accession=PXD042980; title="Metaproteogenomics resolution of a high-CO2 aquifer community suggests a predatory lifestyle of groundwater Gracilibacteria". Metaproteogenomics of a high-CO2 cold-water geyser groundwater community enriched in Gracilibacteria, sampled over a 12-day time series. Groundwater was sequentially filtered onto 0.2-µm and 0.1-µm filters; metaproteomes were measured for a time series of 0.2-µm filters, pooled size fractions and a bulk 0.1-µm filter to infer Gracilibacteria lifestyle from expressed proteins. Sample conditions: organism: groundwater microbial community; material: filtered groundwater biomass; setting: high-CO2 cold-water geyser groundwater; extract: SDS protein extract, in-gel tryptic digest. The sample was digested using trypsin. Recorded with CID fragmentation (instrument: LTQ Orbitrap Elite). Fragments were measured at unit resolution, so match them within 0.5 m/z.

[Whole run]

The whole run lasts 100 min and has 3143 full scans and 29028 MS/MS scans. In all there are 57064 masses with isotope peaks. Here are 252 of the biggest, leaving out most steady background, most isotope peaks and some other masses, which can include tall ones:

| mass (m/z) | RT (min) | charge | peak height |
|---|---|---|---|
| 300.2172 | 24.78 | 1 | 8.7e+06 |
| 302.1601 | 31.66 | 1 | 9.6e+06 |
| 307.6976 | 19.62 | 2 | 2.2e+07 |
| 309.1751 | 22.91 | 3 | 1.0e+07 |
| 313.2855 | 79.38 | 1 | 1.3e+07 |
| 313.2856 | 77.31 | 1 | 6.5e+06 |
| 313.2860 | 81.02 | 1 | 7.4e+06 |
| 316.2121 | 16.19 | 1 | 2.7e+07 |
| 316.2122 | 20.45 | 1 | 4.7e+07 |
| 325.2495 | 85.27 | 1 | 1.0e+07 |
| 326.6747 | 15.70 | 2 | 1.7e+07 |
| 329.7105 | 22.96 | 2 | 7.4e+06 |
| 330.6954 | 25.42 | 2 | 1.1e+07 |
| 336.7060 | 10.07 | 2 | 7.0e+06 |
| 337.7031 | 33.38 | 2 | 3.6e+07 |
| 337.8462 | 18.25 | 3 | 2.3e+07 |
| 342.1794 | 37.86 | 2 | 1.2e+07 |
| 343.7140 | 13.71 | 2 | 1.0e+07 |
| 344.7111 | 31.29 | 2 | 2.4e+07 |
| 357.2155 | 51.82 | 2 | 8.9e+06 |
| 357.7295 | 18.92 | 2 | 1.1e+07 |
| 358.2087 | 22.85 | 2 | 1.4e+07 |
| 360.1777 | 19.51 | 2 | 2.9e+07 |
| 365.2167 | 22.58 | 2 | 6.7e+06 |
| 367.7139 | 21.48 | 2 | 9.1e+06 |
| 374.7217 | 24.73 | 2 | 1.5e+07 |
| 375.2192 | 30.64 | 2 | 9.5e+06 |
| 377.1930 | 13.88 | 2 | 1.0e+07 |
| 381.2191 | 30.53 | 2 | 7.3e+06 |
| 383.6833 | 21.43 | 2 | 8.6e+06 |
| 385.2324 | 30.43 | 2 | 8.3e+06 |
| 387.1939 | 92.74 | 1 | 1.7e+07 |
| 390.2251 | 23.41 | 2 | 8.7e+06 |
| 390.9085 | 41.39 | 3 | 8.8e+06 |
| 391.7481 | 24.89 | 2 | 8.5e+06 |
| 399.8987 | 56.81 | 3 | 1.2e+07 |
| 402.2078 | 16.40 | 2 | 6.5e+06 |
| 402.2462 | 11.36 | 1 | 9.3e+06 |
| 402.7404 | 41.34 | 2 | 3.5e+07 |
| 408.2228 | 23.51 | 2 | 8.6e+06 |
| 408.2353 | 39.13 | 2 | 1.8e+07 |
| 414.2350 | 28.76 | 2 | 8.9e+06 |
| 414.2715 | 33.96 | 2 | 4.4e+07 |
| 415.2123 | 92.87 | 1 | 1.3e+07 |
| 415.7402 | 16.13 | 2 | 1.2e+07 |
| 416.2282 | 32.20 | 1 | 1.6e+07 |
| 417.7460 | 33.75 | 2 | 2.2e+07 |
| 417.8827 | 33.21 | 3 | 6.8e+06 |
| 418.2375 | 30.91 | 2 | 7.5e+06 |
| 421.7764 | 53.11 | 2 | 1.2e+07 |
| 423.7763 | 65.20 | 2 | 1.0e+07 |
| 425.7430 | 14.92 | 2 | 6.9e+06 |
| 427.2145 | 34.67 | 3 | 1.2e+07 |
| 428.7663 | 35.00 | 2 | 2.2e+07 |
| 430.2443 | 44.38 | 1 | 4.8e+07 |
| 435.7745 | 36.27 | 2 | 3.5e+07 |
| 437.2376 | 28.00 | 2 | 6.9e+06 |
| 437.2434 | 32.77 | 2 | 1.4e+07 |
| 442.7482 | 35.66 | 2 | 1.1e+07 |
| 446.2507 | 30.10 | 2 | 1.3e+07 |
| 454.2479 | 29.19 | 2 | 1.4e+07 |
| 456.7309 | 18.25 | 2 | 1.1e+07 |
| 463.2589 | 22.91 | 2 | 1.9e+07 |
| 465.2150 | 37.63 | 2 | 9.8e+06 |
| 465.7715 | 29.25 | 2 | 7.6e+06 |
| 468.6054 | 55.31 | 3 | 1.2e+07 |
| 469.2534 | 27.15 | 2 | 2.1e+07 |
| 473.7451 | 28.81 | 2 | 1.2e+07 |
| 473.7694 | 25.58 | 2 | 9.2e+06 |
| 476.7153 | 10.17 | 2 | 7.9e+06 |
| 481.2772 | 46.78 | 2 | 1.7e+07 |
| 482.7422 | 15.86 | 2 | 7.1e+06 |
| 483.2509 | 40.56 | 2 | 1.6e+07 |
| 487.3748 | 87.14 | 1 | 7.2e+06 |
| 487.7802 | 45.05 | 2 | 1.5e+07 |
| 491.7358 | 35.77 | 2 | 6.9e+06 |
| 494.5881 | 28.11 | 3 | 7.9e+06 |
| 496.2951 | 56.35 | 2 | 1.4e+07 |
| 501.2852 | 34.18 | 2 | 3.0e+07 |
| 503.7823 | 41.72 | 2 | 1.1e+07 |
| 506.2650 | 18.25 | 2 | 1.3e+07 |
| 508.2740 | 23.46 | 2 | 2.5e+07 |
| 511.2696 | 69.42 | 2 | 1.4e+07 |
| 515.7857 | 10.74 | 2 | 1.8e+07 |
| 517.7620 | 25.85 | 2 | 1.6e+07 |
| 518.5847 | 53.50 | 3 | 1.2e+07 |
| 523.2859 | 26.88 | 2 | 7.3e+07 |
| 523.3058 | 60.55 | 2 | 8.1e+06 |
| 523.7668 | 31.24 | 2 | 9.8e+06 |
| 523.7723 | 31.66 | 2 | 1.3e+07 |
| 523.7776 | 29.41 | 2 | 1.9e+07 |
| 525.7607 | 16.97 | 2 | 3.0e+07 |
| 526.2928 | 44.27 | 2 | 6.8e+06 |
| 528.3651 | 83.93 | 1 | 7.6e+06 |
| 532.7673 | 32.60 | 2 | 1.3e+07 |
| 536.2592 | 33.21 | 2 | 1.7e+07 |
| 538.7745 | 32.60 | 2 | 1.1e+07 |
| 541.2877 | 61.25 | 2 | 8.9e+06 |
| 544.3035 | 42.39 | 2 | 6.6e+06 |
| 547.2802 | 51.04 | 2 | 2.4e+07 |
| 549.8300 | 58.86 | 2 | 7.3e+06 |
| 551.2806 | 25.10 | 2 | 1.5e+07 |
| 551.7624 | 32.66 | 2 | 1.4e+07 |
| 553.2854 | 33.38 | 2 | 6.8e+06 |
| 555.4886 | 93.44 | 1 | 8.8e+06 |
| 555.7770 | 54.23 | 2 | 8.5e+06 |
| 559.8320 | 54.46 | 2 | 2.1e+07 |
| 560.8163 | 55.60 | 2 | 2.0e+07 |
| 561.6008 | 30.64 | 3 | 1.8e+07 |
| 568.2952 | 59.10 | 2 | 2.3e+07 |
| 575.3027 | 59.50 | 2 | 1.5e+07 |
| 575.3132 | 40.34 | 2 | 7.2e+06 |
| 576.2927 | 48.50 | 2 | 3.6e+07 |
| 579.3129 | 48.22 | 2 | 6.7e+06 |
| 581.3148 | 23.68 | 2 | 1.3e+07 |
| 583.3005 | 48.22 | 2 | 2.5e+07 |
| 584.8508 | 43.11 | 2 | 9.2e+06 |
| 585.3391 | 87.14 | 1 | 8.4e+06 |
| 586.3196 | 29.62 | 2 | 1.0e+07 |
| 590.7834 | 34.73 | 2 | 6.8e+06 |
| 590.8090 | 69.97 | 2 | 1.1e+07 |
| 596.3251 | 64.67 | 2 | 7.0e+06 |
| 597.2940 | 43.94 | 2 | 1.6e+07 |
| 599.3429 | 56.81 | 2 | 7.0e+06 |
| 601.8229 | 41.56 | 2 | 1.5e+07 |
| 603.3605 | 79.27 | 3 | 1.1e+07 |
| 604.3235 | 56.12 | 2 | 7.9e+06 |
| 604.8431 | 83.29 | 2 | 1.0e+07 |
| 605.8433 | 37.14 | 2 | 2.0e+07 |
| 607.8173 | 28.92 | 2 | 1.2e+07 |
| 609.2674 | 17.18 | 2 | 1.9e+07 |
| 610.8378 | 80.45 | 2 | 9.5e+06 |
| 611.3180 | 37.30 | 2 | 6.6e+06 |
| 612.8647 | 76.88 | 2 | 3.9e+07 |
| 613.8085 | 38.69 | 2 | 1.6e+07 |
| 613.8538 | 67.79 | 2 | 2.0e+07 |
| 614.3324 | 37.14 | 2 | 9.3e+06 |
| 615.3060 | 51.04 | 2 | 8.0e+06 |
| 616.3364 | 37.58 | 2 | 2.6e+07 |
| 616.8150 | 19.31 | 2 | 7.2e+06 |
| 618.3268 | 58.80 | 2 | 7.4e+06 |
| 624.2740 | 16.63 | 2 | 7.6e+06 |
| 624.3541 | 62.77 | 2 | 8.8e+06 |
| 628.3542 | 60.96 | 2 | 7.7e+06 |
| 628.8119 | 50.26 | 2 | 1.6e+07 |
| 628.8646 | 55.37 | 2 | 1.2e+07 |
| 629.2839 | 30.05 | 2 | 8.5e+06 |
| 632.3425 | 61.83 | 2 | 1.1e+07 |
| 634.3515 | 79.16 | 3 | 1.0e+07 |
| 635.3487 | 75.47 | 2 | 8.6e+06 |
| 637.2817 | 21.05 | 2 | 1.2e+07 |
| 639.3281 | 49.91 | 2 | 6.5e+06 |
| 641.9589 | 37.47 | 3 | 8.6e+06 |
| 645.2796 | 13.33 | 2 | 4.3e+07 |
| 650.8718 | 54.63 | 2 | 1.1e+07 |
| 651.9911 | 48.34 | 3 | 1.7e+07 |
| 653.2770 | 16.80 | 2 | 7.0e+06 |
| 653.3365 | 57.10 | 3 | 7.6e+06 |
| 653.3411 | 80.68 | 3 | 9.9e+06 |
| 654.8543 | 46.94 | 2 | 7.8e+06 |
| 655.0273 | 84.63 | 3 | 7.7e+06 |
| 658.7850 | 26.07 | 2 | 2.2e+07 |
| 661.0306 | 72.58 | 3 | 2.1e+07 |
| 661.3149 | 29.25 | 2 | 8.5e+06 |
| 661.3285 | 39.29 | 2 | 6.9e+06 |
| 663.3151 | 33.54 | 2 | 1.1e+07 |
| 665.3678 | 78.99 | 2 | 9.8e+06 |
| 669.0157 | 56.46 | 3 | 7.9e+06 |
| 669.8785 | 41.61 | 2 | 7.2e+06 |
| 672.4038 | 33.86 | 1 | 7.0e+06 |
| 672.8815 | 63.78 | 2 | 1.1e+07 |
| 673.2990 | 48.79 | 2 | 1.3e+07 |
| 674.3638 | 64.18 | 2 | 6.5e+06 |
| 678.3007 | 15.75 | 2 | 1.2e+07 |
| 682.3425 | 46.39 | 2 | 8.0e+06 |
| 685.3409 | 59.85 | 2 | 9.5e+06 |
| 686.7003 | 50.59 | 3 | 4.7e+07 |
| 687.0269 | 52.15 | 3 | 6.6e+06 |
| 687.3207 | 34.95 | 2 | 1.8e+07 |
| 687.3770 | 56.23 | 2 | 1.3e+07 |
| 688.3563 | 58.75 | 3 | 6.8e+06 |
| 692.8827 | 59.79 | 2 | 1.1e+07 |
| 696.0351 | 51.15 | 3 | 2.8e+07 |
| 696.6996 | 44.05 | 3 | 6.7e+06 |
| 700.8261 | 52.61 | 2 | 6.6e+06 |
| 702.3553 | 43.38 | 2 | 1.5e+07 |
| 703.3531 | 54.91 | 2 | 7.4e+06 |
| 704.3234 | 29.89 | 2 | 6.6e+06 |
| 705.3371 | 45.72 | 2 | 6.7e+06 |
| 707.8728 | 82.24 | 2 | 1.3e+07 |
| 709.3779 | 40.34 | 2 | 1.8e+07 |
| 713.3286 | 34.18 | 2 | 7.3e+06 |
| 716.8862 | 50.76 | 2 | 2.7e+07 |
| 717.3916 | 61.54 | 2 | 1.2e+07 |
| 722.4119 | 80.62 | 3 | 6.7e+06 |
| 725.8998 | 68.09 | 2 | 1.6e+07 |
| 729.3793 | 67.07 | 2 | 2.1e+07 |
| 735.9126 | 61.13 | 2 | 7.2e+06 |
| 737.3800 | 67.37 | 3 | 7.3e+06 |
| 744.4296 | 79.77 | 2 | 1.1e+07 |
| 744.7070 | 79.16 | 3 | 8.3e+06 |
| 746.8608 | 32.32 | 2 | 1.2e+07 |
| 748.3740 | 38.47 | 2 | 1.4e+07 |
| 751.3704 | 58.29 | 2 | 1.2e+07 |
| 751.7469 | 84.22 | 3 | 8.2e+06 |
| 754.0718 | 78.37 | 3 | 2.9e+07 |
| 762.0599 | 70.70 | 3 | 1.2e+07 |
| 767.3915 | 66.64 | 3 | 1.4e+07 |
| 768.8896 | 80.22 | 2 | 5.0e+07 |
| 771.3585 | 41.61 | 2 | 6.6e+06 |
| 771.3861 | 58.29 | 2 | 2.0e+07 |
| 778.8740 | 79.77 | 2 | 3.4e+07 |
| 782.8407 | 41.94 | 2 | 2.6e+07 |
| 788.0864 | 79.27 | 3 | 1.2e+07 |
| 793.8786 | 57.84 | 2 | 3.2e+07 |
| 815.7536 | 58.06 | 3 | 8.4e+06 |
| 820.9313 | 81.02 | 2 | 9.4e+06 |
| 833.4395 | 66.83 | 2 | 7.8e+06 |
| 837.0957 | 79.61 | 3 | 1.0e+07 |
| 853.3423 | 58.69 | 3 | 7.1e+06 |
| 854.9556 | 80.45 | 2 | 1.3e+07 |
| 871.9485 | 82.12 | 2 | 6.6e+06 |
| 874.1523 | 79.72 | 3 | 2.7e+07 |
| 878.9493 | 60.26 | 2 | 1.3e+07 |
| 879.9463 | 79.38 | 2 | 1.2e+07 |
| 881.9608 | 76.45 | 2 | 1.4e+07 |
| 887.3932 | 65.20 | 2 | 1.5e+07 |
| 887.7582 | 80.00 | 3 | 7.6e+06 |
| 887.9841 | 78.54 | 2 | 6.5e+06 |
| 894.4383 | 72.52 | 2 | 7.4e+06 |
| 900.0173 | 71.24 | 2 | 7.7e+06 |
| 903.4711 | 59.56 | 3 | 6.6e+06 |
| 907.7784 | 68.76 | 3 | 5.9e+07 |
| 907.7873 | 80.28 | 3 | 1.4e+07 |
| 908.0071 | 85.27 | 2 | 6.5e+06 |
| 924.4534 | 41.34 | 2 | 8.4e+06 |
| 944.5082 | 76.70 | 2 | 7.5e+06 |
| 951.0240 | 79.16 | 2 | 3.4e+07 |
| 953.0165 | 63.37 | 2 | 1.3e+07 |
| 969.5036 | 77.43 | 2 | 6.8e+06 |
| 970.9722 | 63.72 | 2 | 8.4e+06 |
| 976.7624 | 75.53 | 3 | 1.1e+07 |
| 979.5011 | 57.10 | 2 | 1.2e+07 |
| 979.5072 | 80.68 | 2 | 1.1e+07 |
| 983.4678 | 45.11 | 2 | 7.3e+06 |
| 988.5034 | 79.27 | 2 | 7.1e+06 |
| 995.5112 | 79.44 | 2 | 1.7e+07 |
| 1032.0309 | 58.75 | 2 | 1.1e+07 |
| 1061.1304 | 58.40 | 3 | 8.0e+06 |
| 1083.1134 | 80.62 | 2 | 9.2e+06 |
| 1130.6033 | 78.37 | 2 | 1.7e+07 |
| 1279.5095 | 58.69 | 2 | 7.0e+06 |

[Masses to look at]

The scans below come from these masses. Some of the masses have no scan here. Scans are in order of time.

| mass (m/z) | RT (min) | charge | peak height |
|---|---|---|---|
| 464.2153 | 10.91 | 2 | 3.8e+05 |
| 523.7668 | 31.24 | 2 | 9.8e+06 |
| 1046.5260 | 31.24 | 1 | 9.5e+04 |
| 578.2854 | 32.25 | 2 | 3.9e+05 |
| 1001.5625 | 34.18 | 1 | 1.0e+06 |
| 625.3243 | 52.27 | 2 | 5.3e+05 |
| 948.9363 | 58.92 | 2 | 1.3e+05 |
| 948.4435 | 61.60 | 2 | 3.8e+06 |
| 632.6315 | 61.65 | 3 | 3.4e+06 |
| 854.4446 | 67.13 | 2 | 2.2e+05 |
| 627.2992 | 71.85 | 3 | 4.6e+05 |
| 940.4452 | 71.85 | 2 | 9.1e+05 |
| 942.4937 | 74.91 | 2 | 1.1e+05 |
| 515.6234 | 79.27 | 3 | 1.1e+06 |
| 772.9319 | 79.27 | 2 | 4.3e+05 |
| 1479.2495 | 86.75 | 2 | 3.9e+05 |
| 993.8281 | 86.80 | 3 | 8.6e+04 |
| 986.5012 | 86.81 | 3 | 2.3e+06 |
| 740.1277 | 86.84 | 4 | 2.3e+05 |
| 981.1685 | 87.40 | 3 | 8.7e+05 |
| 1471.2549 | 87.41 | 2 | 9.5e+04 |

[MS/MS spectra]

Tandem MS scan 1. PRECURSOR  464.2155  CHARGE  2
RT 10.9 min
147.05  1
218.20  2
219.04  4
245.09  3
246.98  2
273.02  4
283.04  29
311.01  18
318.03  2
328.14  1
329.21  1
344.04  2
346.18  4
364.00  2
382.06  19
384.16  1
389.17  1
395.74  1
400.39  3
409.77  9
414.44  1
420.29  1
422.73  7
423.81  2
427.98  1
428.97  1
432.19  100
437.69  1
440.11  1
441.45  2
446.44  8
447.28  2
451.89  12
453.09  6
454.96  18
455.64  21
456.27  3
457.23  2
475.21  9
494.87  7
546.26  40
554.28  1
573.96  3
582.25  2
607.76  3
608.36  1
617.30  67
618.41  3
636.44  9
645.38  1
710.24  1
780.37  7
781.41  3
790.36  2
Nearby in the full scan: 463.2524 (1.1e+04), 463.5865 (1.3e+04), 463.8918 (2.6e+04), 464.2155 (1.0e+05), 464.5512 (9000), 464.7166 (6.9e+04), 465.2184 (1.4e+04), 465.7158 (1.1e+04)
Proposed peptides:
#1 M(ox)YAAEQAK 99%
Fragment matches: 147.05 [y1] | 283.04 [a2] | 311.01 [b2] | 346.18 [y3] | 382.06 [b3] | 454.96 [prec-H2O++] | 475.21 [y4] | 546.26 [y5] | 617.30 [y6] | 618.41 [y6 isotope] | 710.24 [b6] | 780.37 [y7]

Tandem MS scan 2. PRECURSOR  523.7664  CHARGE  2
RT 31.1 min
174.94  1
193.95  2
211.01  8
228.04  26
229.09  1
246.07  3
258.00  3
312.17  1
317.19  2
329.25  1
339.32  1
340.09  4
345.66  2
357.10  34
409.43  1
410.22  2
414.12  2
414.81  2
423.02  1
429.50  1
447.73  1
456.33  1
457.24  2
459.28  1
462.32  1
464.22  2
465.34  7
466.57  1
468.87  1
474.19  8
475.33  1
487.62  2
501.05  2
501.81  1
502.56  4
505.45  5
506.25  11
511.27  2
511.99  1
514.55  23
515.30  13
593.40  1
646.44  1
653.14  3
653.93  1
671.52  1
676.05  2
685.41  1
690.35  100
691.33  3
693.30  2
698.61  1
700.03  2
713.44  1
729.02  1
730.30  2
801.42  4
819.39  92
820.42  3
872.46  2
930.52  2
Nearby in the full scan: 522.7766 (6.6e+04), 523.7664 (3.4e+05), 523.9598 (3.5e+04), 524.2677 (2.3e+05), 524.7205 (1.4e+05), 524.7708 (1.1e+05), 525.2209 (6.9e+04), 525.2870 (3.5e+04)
Proposed peptides:
#1 VQEPEFAAR 98%
Fragment matches: 211.01 [b2-NH3] | 228.04 [b2] | 246.07 [y2] | 317.19 [y3] | 340.09 [b3-NH3] | 345.66 [y6++] | 357.10 [b3] | 410.22 [y7++] | 464.22 [y4] | 465.34 [y8-H2O++] | 474.19 [y8++] | 514.55 [prec-H2O++] | 690.35 [y6] | 691.33 [y6 isotope] | 819.39 [y7] | 820.42 [y7 isotope]

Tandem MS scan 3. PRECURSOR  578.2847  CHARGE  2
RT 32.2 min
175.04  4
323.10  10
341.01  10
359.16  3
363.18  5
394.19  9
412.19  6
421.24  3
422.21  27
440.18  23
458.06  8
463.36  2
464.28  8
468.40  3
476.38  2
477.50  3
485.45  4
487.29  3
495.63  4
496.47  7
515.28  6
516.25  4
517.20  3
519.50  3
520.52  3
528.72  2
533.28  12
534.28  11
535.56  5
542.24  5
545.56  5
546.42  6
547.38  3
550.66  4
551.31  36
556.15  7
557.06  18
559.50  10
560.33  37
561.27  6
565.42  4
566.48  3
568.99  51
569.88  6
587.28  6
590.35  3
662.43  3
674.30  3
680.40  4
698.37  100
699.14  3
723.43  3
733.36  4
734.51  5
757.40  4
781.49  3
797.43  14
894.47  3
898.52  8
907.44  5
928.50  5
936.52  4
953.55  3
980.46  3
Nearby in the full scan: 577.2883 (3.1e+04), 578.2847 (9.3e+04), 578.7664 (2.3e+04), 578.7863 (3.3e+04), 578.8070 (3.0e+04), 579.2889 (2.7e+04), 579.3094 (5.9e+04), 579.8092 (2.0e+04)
Proposed peptides:
#1 EGATVFSTSTR 99%
Fragment matches: 175.04 [y1] | 359.16 [b4] | 363.18 [y3] | 440.18 [b5-H2O] | 464.28 [y4] | 533.28 [y5-H2O] | 551.31 [y5] | 568.99 [prec-H2O++] | 587.28 [b6-H2O] | 674.30 [b7-H2O] | 680.40 [y6-H2O] | 698.37 [y6] | 797.43 [y7] | 898.52 [y8]

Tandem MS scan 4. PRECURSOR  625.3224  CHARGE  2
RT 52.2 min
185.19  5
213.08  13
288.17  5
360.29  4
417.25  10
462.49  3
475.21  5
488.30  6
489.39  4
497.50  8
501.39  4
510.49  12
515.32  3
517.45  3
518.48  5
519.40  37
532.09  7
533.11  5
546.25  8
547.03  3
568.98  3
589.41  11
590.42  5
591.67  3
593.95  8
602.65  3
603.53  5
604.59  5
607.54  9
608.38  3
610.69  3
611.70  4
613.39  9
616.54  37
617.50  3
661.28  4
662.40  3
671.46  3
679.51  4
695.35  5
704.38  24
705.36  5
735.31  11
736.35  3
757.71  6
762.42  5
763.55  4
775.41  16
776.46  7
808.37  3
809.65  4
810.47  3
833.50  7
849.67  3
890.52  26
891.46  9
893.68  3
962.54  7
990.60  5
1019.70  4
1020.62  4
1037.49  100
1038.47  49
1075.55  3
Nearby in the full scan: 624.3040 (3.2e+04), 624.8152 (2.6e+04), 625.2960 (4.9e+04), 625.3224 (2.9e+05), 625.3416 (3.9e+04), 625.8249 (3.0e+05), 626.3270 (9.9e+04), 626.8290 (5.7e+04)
Proposed peptides:
#1 IVFDADTAEIR 99%
Fragment matches: 185.19 [a2] | 213.08 [b2] | 288.17 [y2] | 360.29 [b3] | 417.25 [y3] | 475.21 [b4] | 488.30 [y4] | 510.49 [y9-H2O++] | 519.40 [y9++] | 546.25 [b5] | 589.41 [y5] | 590.42 [y5 isotope] | 616.54 [prec-H2O++] | 661.28 [b6] | 704.38 [y6] | 705.36 [y6 isotope] | 762.42 [b7] | 775.41 [y7] | 776.46 [y7 isotope] | 833.50 [b8] | 890.52 [y8] | 891.46 [y8 isotope] | 962.54 [b9] | 1037.49 [y9] | 1038.47 [y9 isotope] | 1075.55 [b10]

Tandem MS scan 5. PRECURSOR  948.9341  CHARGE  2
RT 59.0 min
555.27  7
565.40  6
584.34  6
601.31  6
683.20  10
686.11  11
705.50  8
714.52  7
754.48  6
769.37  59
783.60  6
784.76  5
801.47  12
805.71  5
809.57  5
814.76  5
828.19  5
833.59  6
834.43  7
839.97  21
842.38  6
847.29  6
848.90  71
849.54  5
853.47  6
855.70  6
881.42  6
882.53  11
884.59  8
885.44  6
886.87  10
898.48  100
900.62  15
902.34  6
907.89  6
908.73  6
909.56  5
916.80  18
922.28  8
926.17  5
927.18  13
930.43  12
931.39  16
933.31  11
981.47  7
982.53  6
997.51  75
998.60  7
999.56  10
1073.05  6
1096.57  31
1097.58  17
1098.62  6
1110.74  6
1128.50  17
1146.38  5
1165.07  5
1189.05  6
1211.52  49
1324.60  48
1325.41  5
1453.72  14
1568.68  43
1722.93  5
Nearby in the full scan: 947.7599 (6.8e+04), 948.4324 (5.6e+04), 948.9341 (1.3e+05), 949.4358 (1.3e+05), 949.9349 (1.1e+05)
Proposed peptides:
#1 SLQN(deam)ELDVVEGM(ox)QFDR 95%
Fragment matches: 555.27 [b5-H2O] | 565.40 [y4] | 686.11 [b6] | 769.37 [y6] | 783.60 [b7-H2O] | 801.47 [b7] | 839.97 [y14-H2O++] | 848.90 [y14++] | 881.42 [y7-NH3] | 882.53 [b8-H2O] | 898.48 [y7] | 900.62 [b8] | 981.47 [b9-H2O] | 997.51 [y8] | 998.60 [y8 isotope] | 999.56 [b9] | 1096.57 [y9] | 1097.58 [y9 isotope] | 1110.74 [b10-H2O] | 1128.50 [b10] | 1211.52 [y10] | 1324.60 [y11] | 1325.41 [y11 isotope] | 1453.72 [y12] | 1568.68 [y13] | 1722.93 [b15]

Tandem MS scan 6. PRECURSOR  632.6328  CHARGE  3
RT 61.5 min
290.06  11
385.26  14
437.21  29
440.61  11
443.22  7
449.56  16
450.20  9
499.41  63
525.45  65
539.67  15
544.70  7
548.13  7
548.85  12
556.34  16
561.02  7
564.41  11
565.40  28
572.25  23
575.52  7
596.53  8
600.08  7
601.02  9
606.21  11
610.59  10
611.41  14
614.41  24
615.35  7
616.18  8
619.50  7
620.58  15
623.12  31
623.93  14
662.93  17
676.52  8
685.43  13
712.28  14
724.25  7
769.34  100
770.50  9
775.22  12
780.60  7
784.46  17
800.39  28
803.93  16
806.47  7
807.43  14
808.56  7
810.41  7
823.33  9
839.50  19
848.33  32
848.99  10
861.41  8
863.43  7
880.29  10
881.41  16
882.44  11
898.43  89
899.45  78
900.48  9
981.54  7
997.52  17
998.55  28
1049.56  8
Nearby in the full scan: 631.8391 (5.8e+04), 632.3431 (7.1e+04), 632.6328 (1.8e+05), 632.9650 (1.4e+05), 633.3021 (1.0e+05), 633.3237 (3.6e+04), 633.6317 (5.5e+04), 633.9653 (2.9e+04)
Relative to scan 5, the neutral mass is about 0.98 Da lighter. Recurring here: scan 5's y4, y6, y7 and y8.
Proposed peptides:
#1 SLQNELDVVEGM(ox)QFDR 99%
Fragment matches: 290.06 [y2] | 385.26 [y6++] | 437.21 [y3] | 443.22 [b4] | 499.41 [y8++] | 548.85 [y9++] | 564.41 [b10++] | 565.40 [y4] | 572.25 [b5] | 606.21 [y10++] | 662.93 [y11++] | 685.43 [b6] | 712.28 [y5] | 769.34 [y6] | 770.50 [y6 isotope] | 784.46 [y13++] | 800.39 [b7] | 803.93 [b14++] | 848.33 [y14++] | 861.41 [b15++] | 881.41 [y7-NH3 or b8-H2O] | 898.43 [y7] | 981.54 [b9-NH3] | 997.52 [y8] | 998.55 [b9]

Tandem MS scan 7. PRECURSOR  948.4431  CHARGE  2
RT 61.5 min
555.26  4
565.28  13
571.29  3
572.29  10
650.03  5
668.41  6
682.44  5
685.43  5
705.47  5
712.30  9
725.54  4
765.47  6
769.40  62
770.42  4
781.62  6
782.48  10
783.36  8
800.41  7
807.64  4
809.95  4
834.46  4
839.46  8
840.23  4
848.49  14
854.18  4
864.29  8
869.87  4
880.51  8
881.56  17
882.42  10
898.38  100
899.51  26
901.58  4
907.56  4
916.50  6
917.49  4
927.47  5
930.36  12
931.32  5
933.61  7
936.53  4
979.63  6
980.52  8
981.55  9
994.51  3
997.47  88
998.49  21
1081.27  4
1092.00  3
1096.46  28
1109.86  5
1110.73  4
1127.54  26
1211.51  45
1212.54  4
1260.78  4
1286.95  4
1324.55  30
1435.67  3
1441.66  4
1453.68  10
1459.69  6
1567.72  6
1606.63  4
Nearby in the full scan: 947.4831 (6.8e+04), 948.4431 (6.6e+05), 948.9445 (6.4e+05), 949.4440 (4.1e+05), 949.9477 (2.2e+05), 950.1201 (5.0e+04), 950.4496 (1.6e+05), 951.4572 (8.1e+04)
The same neutral mass as scan 6, at another charge and at about the same time. Shared peaks include scan 6's b6, b7, y4, y5, y6, y7, y8 and y14++.
Proposed peptides:
#1 SLQNELDVVEGM(ox)QFDR 99%
Fragment matches: 555.26 [b5-NH3] | 565.28 [y4] | 572.29 [b5] | 668.41 [b6-NH3] | 685.43 [b6] | 712.30 [y5] | 769.40 [y6] | 770.42 [y6 isotope] | 782.48 [b7-H2O] | 800.41 [b7] | 848.49 [y14++] | 881.56 [b8-H2O] | 898.38 [y7] | 980.52 [b9-H2O] | 981.55 [b9-NH3] | 997.47 [y8] | 1096.46 [y9] | 1127.54 [b10] | 1211.51 [y10] | 1212.54 [y10 isotope] | 1324.55 [y11] | 1435.67 [y12-H2O] | 1441.66 [b13-H2O] | 1453.68 [y12] | 1459.69 [b13] | 1567.72 [y13] | 1606.63 [b14]

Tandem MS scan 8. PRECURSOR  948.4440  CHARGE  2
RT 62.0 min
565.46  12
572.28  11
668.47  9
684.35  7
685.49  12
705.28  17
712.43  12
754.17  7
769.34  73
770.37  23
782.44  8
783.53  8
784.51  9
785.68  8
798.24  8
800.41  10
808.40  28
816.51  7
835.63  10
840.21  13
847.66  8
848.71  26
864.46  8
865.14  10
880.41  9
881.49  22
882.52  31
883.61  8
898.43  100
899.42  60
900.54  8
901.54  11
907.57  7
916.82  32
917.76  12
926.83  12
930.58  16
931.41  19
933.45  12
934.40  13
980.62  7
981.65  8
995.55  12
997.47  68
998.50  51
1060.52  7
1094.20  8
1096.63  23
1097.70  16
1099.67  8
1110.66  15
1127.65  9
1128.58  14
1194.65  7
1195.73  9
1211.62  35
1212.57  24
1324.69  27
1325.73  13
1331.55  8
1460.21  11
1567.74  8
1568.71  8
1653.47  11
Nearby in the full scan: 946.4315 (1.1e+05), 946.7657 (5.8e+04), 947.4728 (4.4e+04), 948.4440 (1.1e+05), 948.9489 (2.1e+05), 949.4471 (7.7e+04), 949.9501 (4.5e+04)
Same precursor as scan 7. The peaks in common include scan 7's y6, y7, y8, y9, y10, y11, y13 and y14++.
Proposed peptides:
#1 SLQNELDVVEGM(ox)QFDR 99%
Fragment matches: 565.46 [y4] | 572.28 [b5] | 668.47 [b6-NH3] | 685.49 [b6] | 712.43 [y5] | 769.34 [y6] | 770.37 [y6 isotope] | 782.44 [b7-H2O] | 783.53 [b7-NH3] | 784.51 [y13++] | 800.41 [b7] | 848.71 [y14++] | 880.41 [y7-H2O] | 881.49 [b8-H2O] | 882.52 [b8-NH3] | 883.61 [b8-NH3 isotope] | 898.43 [y7] | 980.62 [b9-H2O] | 997.47 [y8] | 1096.63 [y9] | 1097.70 [y9 isotope] | 1099.67 [a10] | 1110.66 [b10-NH3] | 1127.65 [b10] | 1194.65 [y10-NH3] | 1211.62 [y10] | 1212.57 [y10 isotope] | 1324.69 [y11] | 1325.73 [y11 isotope] | 1331.55 [b12] | 1567.74 [y13] | 1568.71 [y13 isotope]

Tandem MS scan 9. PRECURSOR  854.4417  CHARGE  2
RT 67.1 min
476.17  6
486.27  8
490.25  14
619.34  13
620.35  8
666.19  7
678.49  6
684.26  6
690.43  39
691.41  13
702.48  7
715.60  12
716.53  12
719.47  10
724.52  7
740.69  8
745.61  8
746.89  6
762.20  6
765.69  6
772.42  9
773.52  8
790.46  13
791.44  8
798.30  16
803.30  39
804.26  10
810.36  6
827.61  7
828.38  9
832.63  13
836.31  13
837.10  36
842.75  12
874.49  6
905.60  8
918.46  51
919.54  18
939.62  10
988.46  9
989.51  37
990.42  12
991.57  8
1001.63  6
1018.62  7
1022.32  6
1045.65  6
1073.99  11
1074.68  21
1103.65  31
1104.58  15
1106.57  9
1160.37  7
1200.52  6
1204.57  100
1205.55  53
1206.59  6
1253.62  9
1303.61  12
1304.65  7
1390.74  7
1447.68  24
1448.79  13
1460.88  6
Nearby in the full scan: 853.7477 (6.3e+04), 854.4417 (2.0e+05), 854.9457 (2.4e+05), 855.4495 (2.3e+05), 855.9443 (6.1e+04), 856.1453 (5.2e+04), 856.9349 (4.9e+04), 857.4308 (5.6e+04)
Proposed peptides:
#1 LFGSVTNADIAEELTK 99%
Fragment matches: 486.27 [b5-H2O] | 490.25 [y4] | 619.34 [y5] | 690.43 [y6] | 702.48 [b7-NH3] | 719.47 [b7] | 724.52 [y14++] | 772.42 [b8-H2O] | 790.46 [b8] | 791.44 [b8 isotope] | 803.30 [y7] | 804.26 [y7 isotope] | 918.46 [y8] | 919.54 [y8 isotope] | 989.51 [y9] | 990.42 [y9 isotope] | 1001.63 [b10-NH3] | 1018.62 [b10] | 1103.65 [y10] | 1104.58 [y10 isotope] | 1200.52 [b12-H2O] | 1204.57 [y11] | 1205.55 [y11 isotope] | 1303.61 [y12] | 1304.65 [y12 isotope] | 1390.74 [y13] | 1447.68 [y14] | 1448.79 [y14 isotope]

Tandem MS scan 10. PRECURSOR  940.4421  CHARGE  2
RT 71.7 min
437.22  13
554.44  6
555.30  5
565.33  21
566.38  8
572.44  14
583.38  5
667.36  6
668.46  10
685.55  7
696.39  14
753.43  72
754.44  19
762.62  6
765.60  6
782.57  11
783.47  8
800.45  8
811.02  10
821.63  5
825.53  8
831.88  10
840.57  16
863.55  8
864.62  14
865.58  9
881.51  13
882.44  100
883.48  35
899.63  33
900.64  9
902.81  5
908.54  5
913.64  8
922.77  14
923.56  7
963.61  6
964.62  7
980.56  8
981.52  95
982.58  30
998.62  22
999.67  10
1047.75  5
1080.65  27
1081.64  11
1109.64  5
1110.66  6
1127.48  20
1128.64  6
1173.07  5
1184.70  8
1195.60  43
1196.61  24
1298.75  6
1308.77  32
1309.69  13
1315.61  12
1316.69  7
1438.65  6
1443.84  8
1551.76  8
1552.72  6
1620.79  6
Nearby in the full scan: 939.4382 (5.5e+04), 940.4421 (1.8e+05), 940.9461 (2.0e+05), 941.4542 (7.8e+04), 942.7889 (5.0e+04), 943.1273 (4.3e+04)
Compared with scan 7, the neutral mass is about 16.00 Da lighter. Shared peaks include that scan's b5, b6, b7, b10 and y4. Shifted by that mass: that scan's b13 to 1443.84, y5 to 696.39, y6 to 753.43, y7 to 882.44, y8 to 981.52.
Proposed peptides:
#1 SLQNELDVVEGMQFDR 99%
Fragment matches: 437.22 [y3] | 554.44 [b5-H2O] | 565.33 [y4] | 566.38 [y4 isotope] | 572.44 [b5] | 667.36 [b6-H2O] | 668.46 [b6-NH3] | 685.55 [b6] | 696.39 [y5] | 753.43 [y6] | 754.44 [y6 isotope] | 782.57 [b7-H2O] | 800.45 [b7] | 840.57 [y14++] | 881.51 [b8-H2O] | 882.44 [y7] | 883.48 [y7 isotope] | 899.63 [b8] | 900.64 [b8 isotope] | 963.61 [y8-H2O] | 964.62 [y8-NH3] | 980.56 [b9-H2O] | 981.52 [y8] | 982.58 [y8 isotope] | 998.62 [b9] | 999.67 [b9 isotope] | 1080.65 [y9] | 1081.64 [y9 isotope] | 1109.64 [b10-H2O] | 1110.66 [b10-NH3] | 1127.48 [b10] | 1128.64 [b10 isotope] | 1184.70 [b11] | 1195.60 [y10] | 1196.61 [y10 isotope] | 1298.75 [b12-NH3] | 1308.77 [y11] | 1309.69 [y11 isotope] | 1315.61 [b12] | 1316.69 [b12 isotope] | 1443.84 [b13] | 1551.76 [y13] | 1552.72 [y13 isotope]

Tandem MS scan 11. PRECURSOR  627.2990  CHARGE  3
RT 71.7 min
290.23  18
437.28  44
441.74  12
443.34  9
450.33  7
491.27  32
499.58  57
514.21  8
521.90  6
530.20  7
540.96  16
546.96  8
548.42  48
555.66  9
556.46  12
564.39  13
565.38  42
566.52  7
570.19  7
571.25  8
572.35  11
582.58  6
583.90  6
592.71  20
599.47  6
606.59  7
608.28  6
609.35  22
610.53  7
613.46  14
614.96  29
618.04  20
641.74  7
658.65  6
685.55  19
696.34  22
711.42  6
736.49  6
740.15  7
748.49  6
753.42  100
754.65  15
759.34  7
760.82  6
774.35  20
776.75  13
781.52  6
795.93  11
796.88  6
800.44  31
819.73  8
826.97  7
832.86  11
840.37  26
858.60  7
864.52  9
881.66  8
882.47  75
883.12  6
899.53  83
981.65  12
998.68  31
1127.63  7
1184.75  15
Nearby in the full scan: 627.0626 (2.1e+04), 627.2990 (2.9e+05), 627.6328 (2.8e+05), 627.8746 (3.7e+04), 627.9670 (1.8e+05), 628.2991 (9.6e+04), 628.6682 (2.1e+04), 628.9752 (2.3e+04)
The same neutral mass as scan 10, at another charge and at about the same time. The peaks in common include that scan's b10, b11, y3, y4, y5, y6, y7 and y14++.
Proposed peptides:
#1 SLQNELDVVEGMQFDR 99%
Fragment matches: 290.23 [y2] | 437.28 [y3] | 443.34 [b4] | 450.33 [b8++] | 491.27 [y8++] | 499.58 [b9++] | 540.96 [y9++] | 564.39 [b10++] | 565.38 [y4] | 566.52 [y4 isotope] | 572.35 [b5] | 583.90 [b11-H2O++] | 685.55 [b6] | 696.34 [y5] | 753.42 [y6] | 776.75 [y13++] | 795.93 [b14++] | 800.44 [b7] | 840.37 [y14++] | 864.52 [y7-H2O] | 882.47 [y7] | 899.53 [b8] | 998.68 [b9] | 1127.63 [b10] | 1184.75 [b11]

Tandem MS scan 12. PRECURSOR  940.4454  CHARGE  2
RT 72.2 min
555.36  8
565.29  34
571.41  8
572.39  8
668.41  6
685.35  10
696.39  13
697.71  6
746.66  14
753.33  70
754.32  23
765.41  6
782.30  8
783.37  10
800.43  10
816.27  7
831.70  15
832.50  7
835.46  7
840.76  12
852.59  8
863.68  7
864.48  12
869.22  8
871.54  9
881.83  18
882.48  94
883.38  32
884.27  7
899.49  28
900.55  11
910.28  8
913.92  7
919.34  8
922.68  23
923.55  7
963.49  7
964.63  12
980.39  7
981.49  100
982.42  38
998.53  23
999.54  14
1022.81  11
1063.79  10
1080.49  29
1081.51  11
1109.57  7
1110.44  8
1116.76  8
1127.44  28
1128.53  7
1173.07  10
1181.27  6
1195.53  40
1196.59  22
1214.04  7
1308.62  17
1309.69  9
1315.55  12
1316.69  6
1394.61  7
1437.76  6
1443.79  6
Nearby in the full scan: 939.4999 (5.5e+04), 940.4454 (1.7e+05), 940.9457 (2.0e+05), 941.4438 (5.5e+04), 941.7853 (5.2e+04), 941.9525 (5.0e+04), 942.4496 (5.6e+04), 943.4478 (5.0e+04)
The same neutral mass as scan 11, at another charge. Recurring here: that scan's b7, b8, b9, b10, y4, y5, y6 and y7.
Proposed peptides:
#1 SLQNELDVVEGMQFDR 99%
Fragment matches: 555.36 [b5-NH3] | 565.29 [y4] | 668.41 [b6-NH3] | 685.35 [b6] | 696.39 [y5] | 753.33 [y6] | 754.32 [y6 isotope] | 782.30 [b7-H2O] | 783.37 [b7-NH3] | 800.43 [b7] | 882.48 [y7] | 883.38 [y7 isotope] | 899.49 [b8] | 900.55 [b8 isotope] | 963.49 [y8-H2O] | 981.49 [y8] | 982.42 [y8 isotope] | 998.53 [b9] | 999.54 [b9 isotope] | 1080.49 [y9] | 1081.51 [y9 isotope] | 1109.57 [b10-H2O] | 1110.44 [b10-NH3] | 1127.44 [b10] | 1128.53 [b10 isotope] | 1195.53 [y10] | 1196.59 [y10 isotope] | 1308.62 [y11] | 1309.69 [y11 isotope] | 1315.55 [b12] | 1316.69 [b12 isotope] | 1437.76 [y12] | 1443.79 [b13]

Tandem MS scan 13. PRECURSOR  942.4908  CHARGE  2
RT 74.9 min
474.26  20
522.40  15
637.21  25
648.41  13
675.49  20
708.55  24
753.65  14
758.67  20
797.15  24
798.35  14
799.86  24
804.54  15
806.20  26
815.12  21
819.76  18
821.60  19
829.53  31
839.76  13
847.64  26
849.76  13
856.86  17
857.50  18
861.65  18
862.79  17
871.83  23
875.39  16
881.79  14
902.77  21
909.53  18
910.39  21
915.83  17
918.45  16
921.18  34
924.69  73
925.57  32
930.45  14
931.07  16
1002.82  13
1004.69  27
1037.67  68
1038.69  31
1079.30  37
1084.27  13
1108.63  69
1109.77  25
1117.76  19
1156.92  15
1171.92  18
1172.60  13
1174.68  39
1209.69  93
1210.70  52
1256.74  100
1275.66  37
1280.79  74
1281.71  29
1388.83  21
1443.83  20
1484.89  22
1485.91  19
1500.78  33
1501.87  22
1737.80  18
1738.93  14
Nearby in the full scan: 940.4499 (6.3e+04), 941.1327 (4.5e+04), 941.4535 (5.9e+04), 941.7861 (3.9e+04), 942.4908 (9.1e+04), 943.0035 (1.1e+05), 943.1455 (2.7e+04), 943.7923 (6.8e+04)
Proposed peptides:
#1 AALQGYATATDLADYLVK 99%
Fragment matches: 522.40 [y4] | 675.49 [b7] | 708.55 [y6] | 804.54 [y7-NH3] | 815.12 [y15++] | 821.60 [y7] | 829.53 [b9-H2O] | 847.64 [b9] | 871.83 [y16++] | 930.45 [b10-H2O] | 1037.67 [y9] | 1038.69 [y9 isotope] | 1108.63 [y10] | 1109.77 [y10 isotope] | 1209.69 [y11] | 1210.70 [y11 isotope] | 1280.79 [y12] | 1281.71 [y12 isotope] | 1443.83 [y13] | 1500.78 [y14] | 1501.87 [y14 isotope] | 1737.80 [b17] | 1738.93 [b17 isotope]

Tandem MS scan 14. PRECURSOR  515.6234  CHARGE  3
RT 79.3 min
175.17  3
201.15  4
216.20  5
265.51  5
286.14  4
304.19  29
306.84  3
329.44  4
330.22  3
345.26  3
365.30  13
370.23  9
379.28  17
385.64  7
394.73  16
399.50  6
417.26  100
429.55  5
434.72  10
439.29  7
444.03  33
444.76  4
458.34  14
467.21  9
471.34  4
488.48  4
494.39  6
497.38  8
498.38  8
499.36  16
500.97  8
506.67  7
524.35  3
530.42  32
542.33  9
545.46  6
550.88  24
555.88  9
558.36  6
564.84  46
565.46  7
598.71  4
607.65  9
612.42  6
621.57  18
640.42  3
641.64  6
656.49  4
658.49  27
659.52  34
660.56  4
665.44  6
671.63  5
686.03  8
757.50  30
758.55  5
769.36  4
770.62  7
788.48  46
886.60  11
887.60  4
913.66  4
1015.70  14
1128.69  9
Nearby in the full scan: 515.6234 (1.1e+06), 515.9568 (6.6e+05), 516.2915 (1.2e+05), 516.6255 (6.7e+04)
Proposed peptides:
#1 SKLESLVEELIER 99%
Fragment matches: 175.17 [y1] | 216.20 [b2] | 286.14 [y2-H2O] | 304.19 [y2] | 329.44 [b3] | 370.23 [b7-H2O++] | 379.28 [b7++] | 394.73 [y6++] | 417.26 [y3] | 434.72 [b8-H2O++] | 444.03 [b8++] | 458.34 [b4] | 499.36 [b9-H2O++] | 500.97 [y8++] | 530.42 [y4] | 545.46 [b5] | 555.88 [b10-H2O++] | 564.84 [b10++] | 612.42 [b11-H2O++] | 621.57 [b11++] | 640.42 [b6-H2O] | 658.49 [b6] | 659.52 [y5] | 660.56 [y5 isotope] | 665.44 [y11++] | 686.03 [b12++] | 757.50 [b7] | 758.55 [b7 isotope] | 788.48 [y6] | 886.60 [b8] | 1015.70 [b9] | 1128.69 [b10]

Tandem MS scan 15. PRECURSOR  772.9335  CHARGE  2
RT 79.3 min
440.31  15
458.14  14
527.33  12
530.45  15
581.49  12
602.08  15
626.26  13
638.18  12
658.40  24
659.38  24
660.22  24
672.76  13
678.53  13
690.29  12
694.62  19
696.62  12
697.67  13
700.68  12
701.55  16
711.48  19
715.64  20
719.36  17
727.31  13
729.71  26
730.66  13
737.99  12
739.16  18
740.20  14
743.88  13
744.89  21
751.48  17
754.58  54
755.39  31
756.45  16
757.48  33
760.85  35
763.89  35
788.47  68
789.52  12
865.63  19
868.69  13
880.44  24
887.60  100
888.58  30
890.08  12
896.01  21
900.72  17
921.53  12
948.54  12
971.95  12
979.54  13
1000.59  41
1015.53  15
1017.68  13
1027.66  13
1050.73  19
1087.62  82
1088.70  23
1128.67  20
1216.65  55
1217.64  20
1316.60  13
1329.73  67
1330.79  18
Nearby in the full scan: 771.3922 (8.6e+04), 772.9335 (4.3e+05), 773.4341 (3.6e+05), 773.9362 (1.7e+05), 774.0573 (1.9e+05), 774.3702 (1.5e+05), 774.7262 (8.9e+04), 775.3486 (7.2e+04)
Same neutral mass as scan 14, at another charge and at about the same time. Shared peaks include scan 14's b4, b6, b7, b9, b10, y4, y5 and y6.
Proposed peptides:
#1 SKLESLVEELIER 99%
Fragment matches: 440.31 [b4-H2O] | 458.14 [b4] | 527.33 [b5-H2O] | 530.45 [y4] | 658.40 [b6] | 659.38 [y5] | 757.48 [b7] | 763.89 [prec-H2O++] | 788.47 [y6] | 789.52 [y6 isotope] | 887.60 [y7] | 888.58 [y7 isotope] | 1000.59 [y8] | 1015.53 [b9] | 1087.62 [y9] | 1088.70 [y9 isotope] | 1128.67 [b10] | 1216.65 [y10] | 1217.64 [y10 isotope] | 1329.73 [y11] | 1330.79 [y11 isotope]

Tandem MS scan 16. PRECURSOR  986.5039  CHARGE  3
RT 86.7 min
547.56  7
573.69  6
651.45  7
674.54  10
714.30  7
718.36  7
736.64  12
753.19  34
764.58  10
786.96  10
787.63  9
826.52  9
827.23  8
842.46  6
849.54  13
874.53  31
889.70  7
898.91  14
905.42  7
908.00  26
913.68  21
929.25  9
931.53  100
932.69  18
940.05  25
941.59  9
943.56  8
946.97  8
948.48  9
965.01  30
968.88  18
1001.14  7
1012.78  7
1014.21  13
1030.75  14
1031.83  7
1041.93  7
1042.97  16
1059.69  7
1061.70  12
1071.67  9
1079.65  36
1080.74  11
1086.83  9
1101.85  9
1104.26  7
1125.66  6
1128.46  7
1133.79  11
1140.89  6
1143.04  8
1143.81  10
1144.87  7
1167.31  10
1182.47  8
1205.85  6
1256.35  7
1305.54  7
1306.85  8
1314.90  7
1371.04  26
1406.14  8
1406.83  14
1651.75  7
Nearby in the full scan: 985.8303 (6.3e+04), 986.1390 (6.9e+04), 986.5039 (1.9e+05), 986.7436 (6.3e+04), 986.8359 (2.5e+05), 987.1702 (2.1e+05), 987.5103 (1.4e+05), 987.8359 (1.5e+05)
Proposed peptides:
#1 M(ox)VFAGELDSLPEQAFYLVGSIDEVIAK 90%
Fragment matches: 651.45 [b6] | 674.54 [y6] | 753.19 [b14++] | 764.58 [b7] | 787.63 [y7] | 826.52 [b15++] | 827.23 [y15++] | 874.53 [y8] | 908.00 [b16++] | 913.68 [y9-H2O] | 931.53 [y9] | 932.69 [y9 isotope] | 940.05 [y17++] | 948.48 [b9-H2O] | 1012.78 [y10-H2O] | 1014.21 [b18++] | 1030.75 [y10] | 1031.83 [y10 isotope] | 1042.97 [b19++] | 1061.70 [b10-H2O] | 1079.65 [b10] | 1080.74 [b10 isotope] | 1125.66 [y11-H2O] | 1133.79 [b21-H2O++] | 1143.04 [b21++] | 1143.81 [y11] | 1144.87 [y11 isotope] | 1306.85 [y12] | 1371.04 [b25++] | 1406.14 [y26++ or b26++] | 1651.75 [b15]

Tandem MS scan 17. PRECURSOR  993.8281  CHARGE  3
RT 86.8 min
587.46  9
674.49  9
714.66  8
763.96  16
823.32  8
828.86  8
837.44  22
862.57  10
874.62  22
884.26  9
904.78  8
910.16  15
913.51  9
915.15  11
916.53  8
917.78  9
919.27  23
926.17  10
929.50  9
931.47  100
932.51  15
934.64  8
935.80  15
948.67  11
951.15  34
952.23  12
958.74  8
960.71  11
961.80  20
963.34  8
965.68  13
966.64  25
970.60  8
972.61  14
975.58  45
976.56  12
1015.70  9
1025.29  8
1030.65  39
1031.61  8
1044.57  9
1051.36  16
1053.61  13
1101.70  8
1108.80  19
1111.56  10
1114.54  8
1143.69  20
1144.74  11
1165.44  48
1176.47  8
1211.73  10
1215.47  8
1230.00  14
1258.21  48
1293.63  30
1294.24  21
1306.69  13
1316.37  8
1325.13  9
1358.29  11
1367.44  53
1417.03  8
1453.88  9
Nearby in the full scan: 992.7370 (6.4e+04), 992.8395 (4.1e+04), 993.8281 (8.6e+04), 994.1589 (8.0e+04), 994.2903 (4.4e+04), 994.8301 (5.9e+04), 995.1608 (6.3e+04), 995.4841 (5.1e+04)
Compared with scan 16, this peptide measures about 21.97 Da heavier. The peaks in common include scan 16's y6, y8, y9, y10, y11 and y12. Shifted by that mass, divided by the ion's charge: that scan's b14++ to 763.96, b15++ to 837.44, b16++ to 919.27, b18++ to 1025.29, b19++ to 1053.61.
Proposed peptides:
#1 M(ox)VFAGELDSLPEQAFYLVGSIDEVIAK, carrying a sodium ion in place of a proton (+21.982 Da) at an undetermined site 90%
Fragment matches: 674.49 [y6] | 763.96 [b14++] | 837.44 [b15++] | 874.62 [y8] | 910.16 [b16-H2O++] | 913.51 [y9-H2O] | 919.27 [b16++] | 931.47 [y9] | 932.51 [y9 isotope] | 951.15 [y17++] | 966.64 [b9 or b17-H2O++] | 975.58 [b17++] | 1025.29 [b18++] | 1030.65 [y10] | 1031.61 [y10 isotope] | 1044.57 [b19-H2O++] | 1051.36 [y19++] | 1053.61 [b19++] | 1108.80 [y20++] | 1143.69 [y11] | 1144.74 [y11 isotope] | 1165.44 [y21++] | 1176.47 [b11] | 1230.00 [y22++] | 1258.21 [y23++] | 1293.63 [y24++] | 1306.69 [y12] | 1316.37 [b24-H2O++] | 1325.13 [b24++] | 1367.44 [y25++] | 1453.88 [y13]

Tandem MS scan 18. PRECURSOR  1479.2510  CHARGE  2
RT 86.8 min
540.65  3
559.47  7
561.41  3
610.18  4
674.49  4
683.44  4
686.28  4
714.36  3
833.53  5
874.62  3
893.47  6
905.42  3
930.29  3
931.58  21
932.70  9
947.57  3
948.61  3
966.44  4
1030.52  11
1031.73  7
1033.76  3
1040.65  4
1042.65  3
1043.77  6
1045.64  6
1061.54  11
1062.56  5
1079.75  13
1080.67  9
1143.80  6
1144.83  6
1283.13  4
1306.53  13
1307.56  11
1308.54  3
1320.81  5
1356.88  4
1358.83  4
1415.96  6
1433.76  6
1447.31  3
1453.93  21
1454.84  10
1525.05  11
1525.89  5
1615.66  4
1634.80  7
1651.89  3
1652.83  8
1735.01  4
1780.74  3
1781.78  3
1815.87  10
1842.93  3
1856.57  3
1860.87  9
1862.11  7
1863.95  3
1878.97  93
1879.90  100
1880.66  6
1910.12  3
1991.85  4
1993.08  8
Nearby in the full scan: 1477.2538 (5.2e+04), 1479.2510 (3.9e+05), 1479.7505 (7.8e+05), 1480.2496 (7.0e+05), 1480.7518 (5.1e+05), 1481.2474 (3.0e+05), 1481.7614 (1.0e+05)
The same neutral mass as scan 16, at another charge and at about the same time. Shared peaks include scan 16's b10, b15, y6, y8, y9, y10, y11 and y12.
Proposed peptides:
#1 M(ox)VFAGELDSLPEQAFYLVGSIDEVIAK 99%
Fragment matches: 559.47 [y5] | 674.49 [y6] | 874.62 [y8] | 931.58 [y9] | 932.70 [y9 isotope] | 966.44 [b9] | 1030.52 [y10] | 1061.54 [b10-H2O] | 1062.56 [b10-H2O isotope] | 1079.75 [b10] | 1080.67 [b10 isotope] | 1143.80 [y11] | 1306.53 [y12] | 1307.56 [y12 isotope] | 1433.76 [b13] | 1453.93 [y13] | 1454.84 [y13 isotope] | 1525.05 [y14] | 1525.89 [y14 isotope] | 1634.80 [b15-NH3] | 1651.89 [b15] | 1652.83 [y15] | 1860.87 [y17-H2O] | 1878.97 [y17] | 1879.90 [y17 isotope] | 1910.12 [b17-H2O]

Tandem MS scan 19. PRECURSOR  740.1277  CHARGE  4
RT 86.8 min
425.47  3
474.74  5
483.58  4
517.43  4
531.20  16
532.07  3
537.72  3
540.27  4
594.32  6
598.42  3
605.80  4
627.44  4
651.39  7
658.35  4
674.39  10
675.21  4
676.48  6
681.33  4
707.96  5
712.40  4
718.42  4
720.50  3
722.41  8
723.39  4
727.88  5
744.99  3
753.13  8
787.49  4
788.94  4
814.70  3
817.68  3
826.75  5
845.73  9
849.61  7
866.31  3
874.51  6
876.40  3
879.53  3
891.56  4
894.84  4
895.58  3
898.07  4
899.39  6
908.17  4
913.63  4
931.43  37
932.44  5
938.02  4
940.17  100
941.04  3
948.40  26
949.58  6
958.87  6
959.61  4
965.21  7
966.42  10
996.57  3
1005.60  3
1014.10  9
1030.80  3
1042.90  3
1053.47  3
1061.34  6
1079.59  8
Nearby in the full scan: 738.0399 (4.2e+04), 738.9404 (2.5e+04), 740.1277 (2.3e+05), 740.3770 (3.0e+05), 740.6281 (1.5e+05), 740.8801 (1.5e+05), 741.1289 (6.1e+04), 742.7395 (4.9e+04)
The same neutral mass as scan 18, in a different charge state and at about the same time. The peaks in common include scan 18's b9, b10, y6, y8 and y9.
Proposed peptides:
#1 M(ox)VFAGELDSLPEQAFYLVGSIDEVIAK 90%
Fragment matches: 651.39 [b6] | 674.39 [y6] | 675.21 [y6 isotope] | 753.13 [b14++] | 787.49 [y7] | 874.51 [y8] | 931.43 [y9] | 932.44 [y9 isotope] | 940.17 [y17++] | 948.40 [b9-H2O] | 949.58 [b9-H2O isotope] | 966.42 [b9] | 996.57 [y18++] | 1014.10 [b18++] | 1079.59 [b10]

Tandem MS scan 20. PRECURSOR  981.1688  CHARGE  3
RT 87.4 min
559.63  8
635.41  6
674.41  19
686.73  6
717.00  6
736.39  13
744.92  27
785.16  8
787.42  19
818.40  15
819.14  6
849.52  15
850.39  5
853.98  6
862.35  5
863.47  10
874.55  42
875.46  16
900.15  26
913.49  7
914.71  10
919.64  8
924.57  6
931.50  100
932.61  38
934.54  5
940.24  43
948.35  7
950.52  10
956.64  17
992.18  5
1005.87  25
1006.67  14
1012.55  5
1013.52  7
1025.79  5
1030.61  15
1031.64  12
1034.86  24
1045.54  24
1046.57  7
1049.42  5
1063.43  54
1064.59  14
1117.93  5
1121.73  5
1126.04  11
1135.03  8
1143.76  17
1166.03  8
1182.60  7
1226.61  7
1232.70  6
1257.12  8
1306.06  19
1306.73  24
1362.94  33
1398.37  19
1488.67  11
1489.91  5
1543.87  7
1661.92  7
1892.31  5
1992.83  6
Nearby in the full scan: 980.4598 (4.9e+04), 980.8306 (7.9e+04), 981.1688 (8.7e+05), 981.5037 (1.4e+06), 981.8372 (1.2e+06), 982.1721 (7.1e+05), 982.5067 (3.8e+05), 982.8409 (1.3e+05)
Against scan 19, the neutral mass is about 16.00 Da lighter. Shared peaks include that scan's y6, y7, y8, y9 and y17++. Moved by the same mass, divided by the ion's charge: scan 19's b6 to 635.41, b9 to 950.52, b10 to 1063.43, b14++ to 744.92, b18++ to 1005.87.
Proposed peptides:
#1 MVFAGELDSLPEQAFYLVGSIDEVIAK 99%
Fragment matches: 635.41 [b6] | 674.41 [y6] | 744.92 [b14++] | 787.42 [y7] | 818.40 [b15++] | 863.47 [b8] | 874.55 [y8] | 875.46 [y8 isotope] | 900.15 [b16++] | 913.49 [y9-H2O] | 931.50 [y9] | 932.61 [y9 isotope] | 940.24 [y17++] | 950.52 [b9] | 956.64 [b17++] | 1005.87 [b18++] | 1012.55 [y10-H2O] | 1013.52 [y10-NH3] | 1030.61 [y10] | 1031.64 [y10 isotope] | 1034.86 [b19++] | 1045.54 [b10-H2O] | 1046.57 [b10-H2O isotope] | 1063.43 [b10] | 1064.59 [b10 isotope] | 1126.04 [b21-H2O++ or b21-NH3++] | 1143.76 [y11] | 1306.06 [b24++] | 1306.73 [y12] | 1362.94 [b25++] | 1398.37 [b26++] | 1488.67 [b14]

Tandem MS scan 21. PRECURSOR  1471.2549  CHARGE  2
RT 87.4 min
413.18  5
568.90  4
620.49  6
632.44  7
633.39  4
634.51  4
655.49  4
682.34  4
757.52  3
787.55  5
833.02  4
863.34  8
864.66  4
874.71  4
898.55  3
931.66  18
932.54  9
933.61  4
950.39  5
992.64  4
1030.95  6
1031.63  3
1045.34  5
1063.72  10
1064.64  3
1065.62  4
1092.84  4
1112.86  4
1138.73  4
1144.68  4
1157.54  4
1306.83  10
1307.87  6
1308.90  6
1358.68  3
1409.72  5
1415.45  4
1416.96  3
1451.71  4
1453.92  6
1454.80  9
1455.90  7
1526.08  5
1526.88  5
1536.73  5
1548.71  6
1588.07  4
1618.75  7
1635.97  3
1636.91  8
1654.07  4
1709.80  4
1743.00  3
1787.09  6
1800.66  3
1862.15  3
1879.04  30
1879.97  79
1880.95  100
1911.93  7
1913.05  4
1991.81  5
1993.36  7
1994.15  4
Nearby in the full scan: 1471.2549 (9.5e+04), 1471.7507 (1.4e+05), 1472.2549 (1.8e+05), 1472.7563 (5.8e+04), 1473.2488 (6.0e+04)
The same neutral mass as scan 20, in a different charge state and at about the same time. Shared peaks include scan 20's b8, b9, b10, y7, y8, y9 and y12.
Proposed peptides:
#1 MVFAGELDSLPEQAFYLVGSIDEVIAK 90%
Fragment matches: 787.55 [y7] | 863.34 [b8] | 874.71 [y8] | 931.66 [y9] | 950.39 [b9] | 1063.72 [b10] | 1064.64 [b10 isotope] | 1306.83 [y12] | 1307.87 [y12 isotope] | 1453.92 [y13] | 1618.75 [b15-NH3] | 1862.15 [y17-NH3] | 1879.04 [y17] | 1911.93 [b17] | 1913.05 [b17 isotope]

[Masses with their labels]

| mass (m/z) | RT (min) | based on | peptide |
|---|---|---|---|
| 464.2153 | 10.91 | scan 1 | M(ox)YAAEQAK |
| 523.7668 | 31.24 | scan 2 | VQEPEFAAR |
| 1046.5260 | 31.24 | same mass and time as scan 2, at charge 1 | VQEPEFAAR |
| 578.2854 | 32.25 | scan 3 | EGATVFSTSTR |
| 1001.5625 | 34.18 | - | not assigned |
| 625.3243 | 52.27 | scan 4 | IVFDADTAEIR |
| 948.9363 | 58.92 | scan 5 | SLQN(deam)ELDVVEGM(ox)QFDR |
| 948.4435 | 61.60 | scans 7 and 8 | SLQNELDVVEGM(ox)QFDR |
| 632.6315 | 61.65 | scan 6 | SLQNELDVVEGM(ox)QFDR |
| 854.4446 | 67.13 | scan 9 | LFGSVTNADIAEELTK |
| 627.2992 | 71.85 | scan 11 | SLQNELDVVEGMQFDR |
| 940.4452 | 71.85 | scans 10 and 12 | SLQNELDVVEGMQFDR |
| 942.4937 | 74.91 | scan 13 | AALQGYATATDLADYLVK |
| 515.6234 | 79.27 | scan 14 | SKLESLVEELIER |
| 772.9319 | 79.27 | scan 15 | SKLESLVEELIER |
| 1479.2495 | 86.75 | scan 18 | M(ox)VFAGELDSLPEQAFYLVGSIDEVIAK |
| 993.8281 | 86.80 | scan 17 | M(ox)VFAGELDSLPEQAFYLVGSIDEVIAK and a sodium ion in place of a proton (+21.982 Da), position not fixed by the fragments |
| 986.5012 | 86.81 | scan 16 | M(ox)VFAGELDSLPEQAFYLVGSIDEVIAK |
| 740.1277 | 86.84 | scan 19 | M(ox)VFAGELDSLPEQAFYLVGSIDEVIAK |
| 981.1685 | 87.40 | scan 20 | MVFAGELDSLPEQAFYLVGSIDEVIAK |
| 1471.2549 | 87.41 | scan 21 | MVFAGELDSLPEQAFYLVGSIDEVIAK |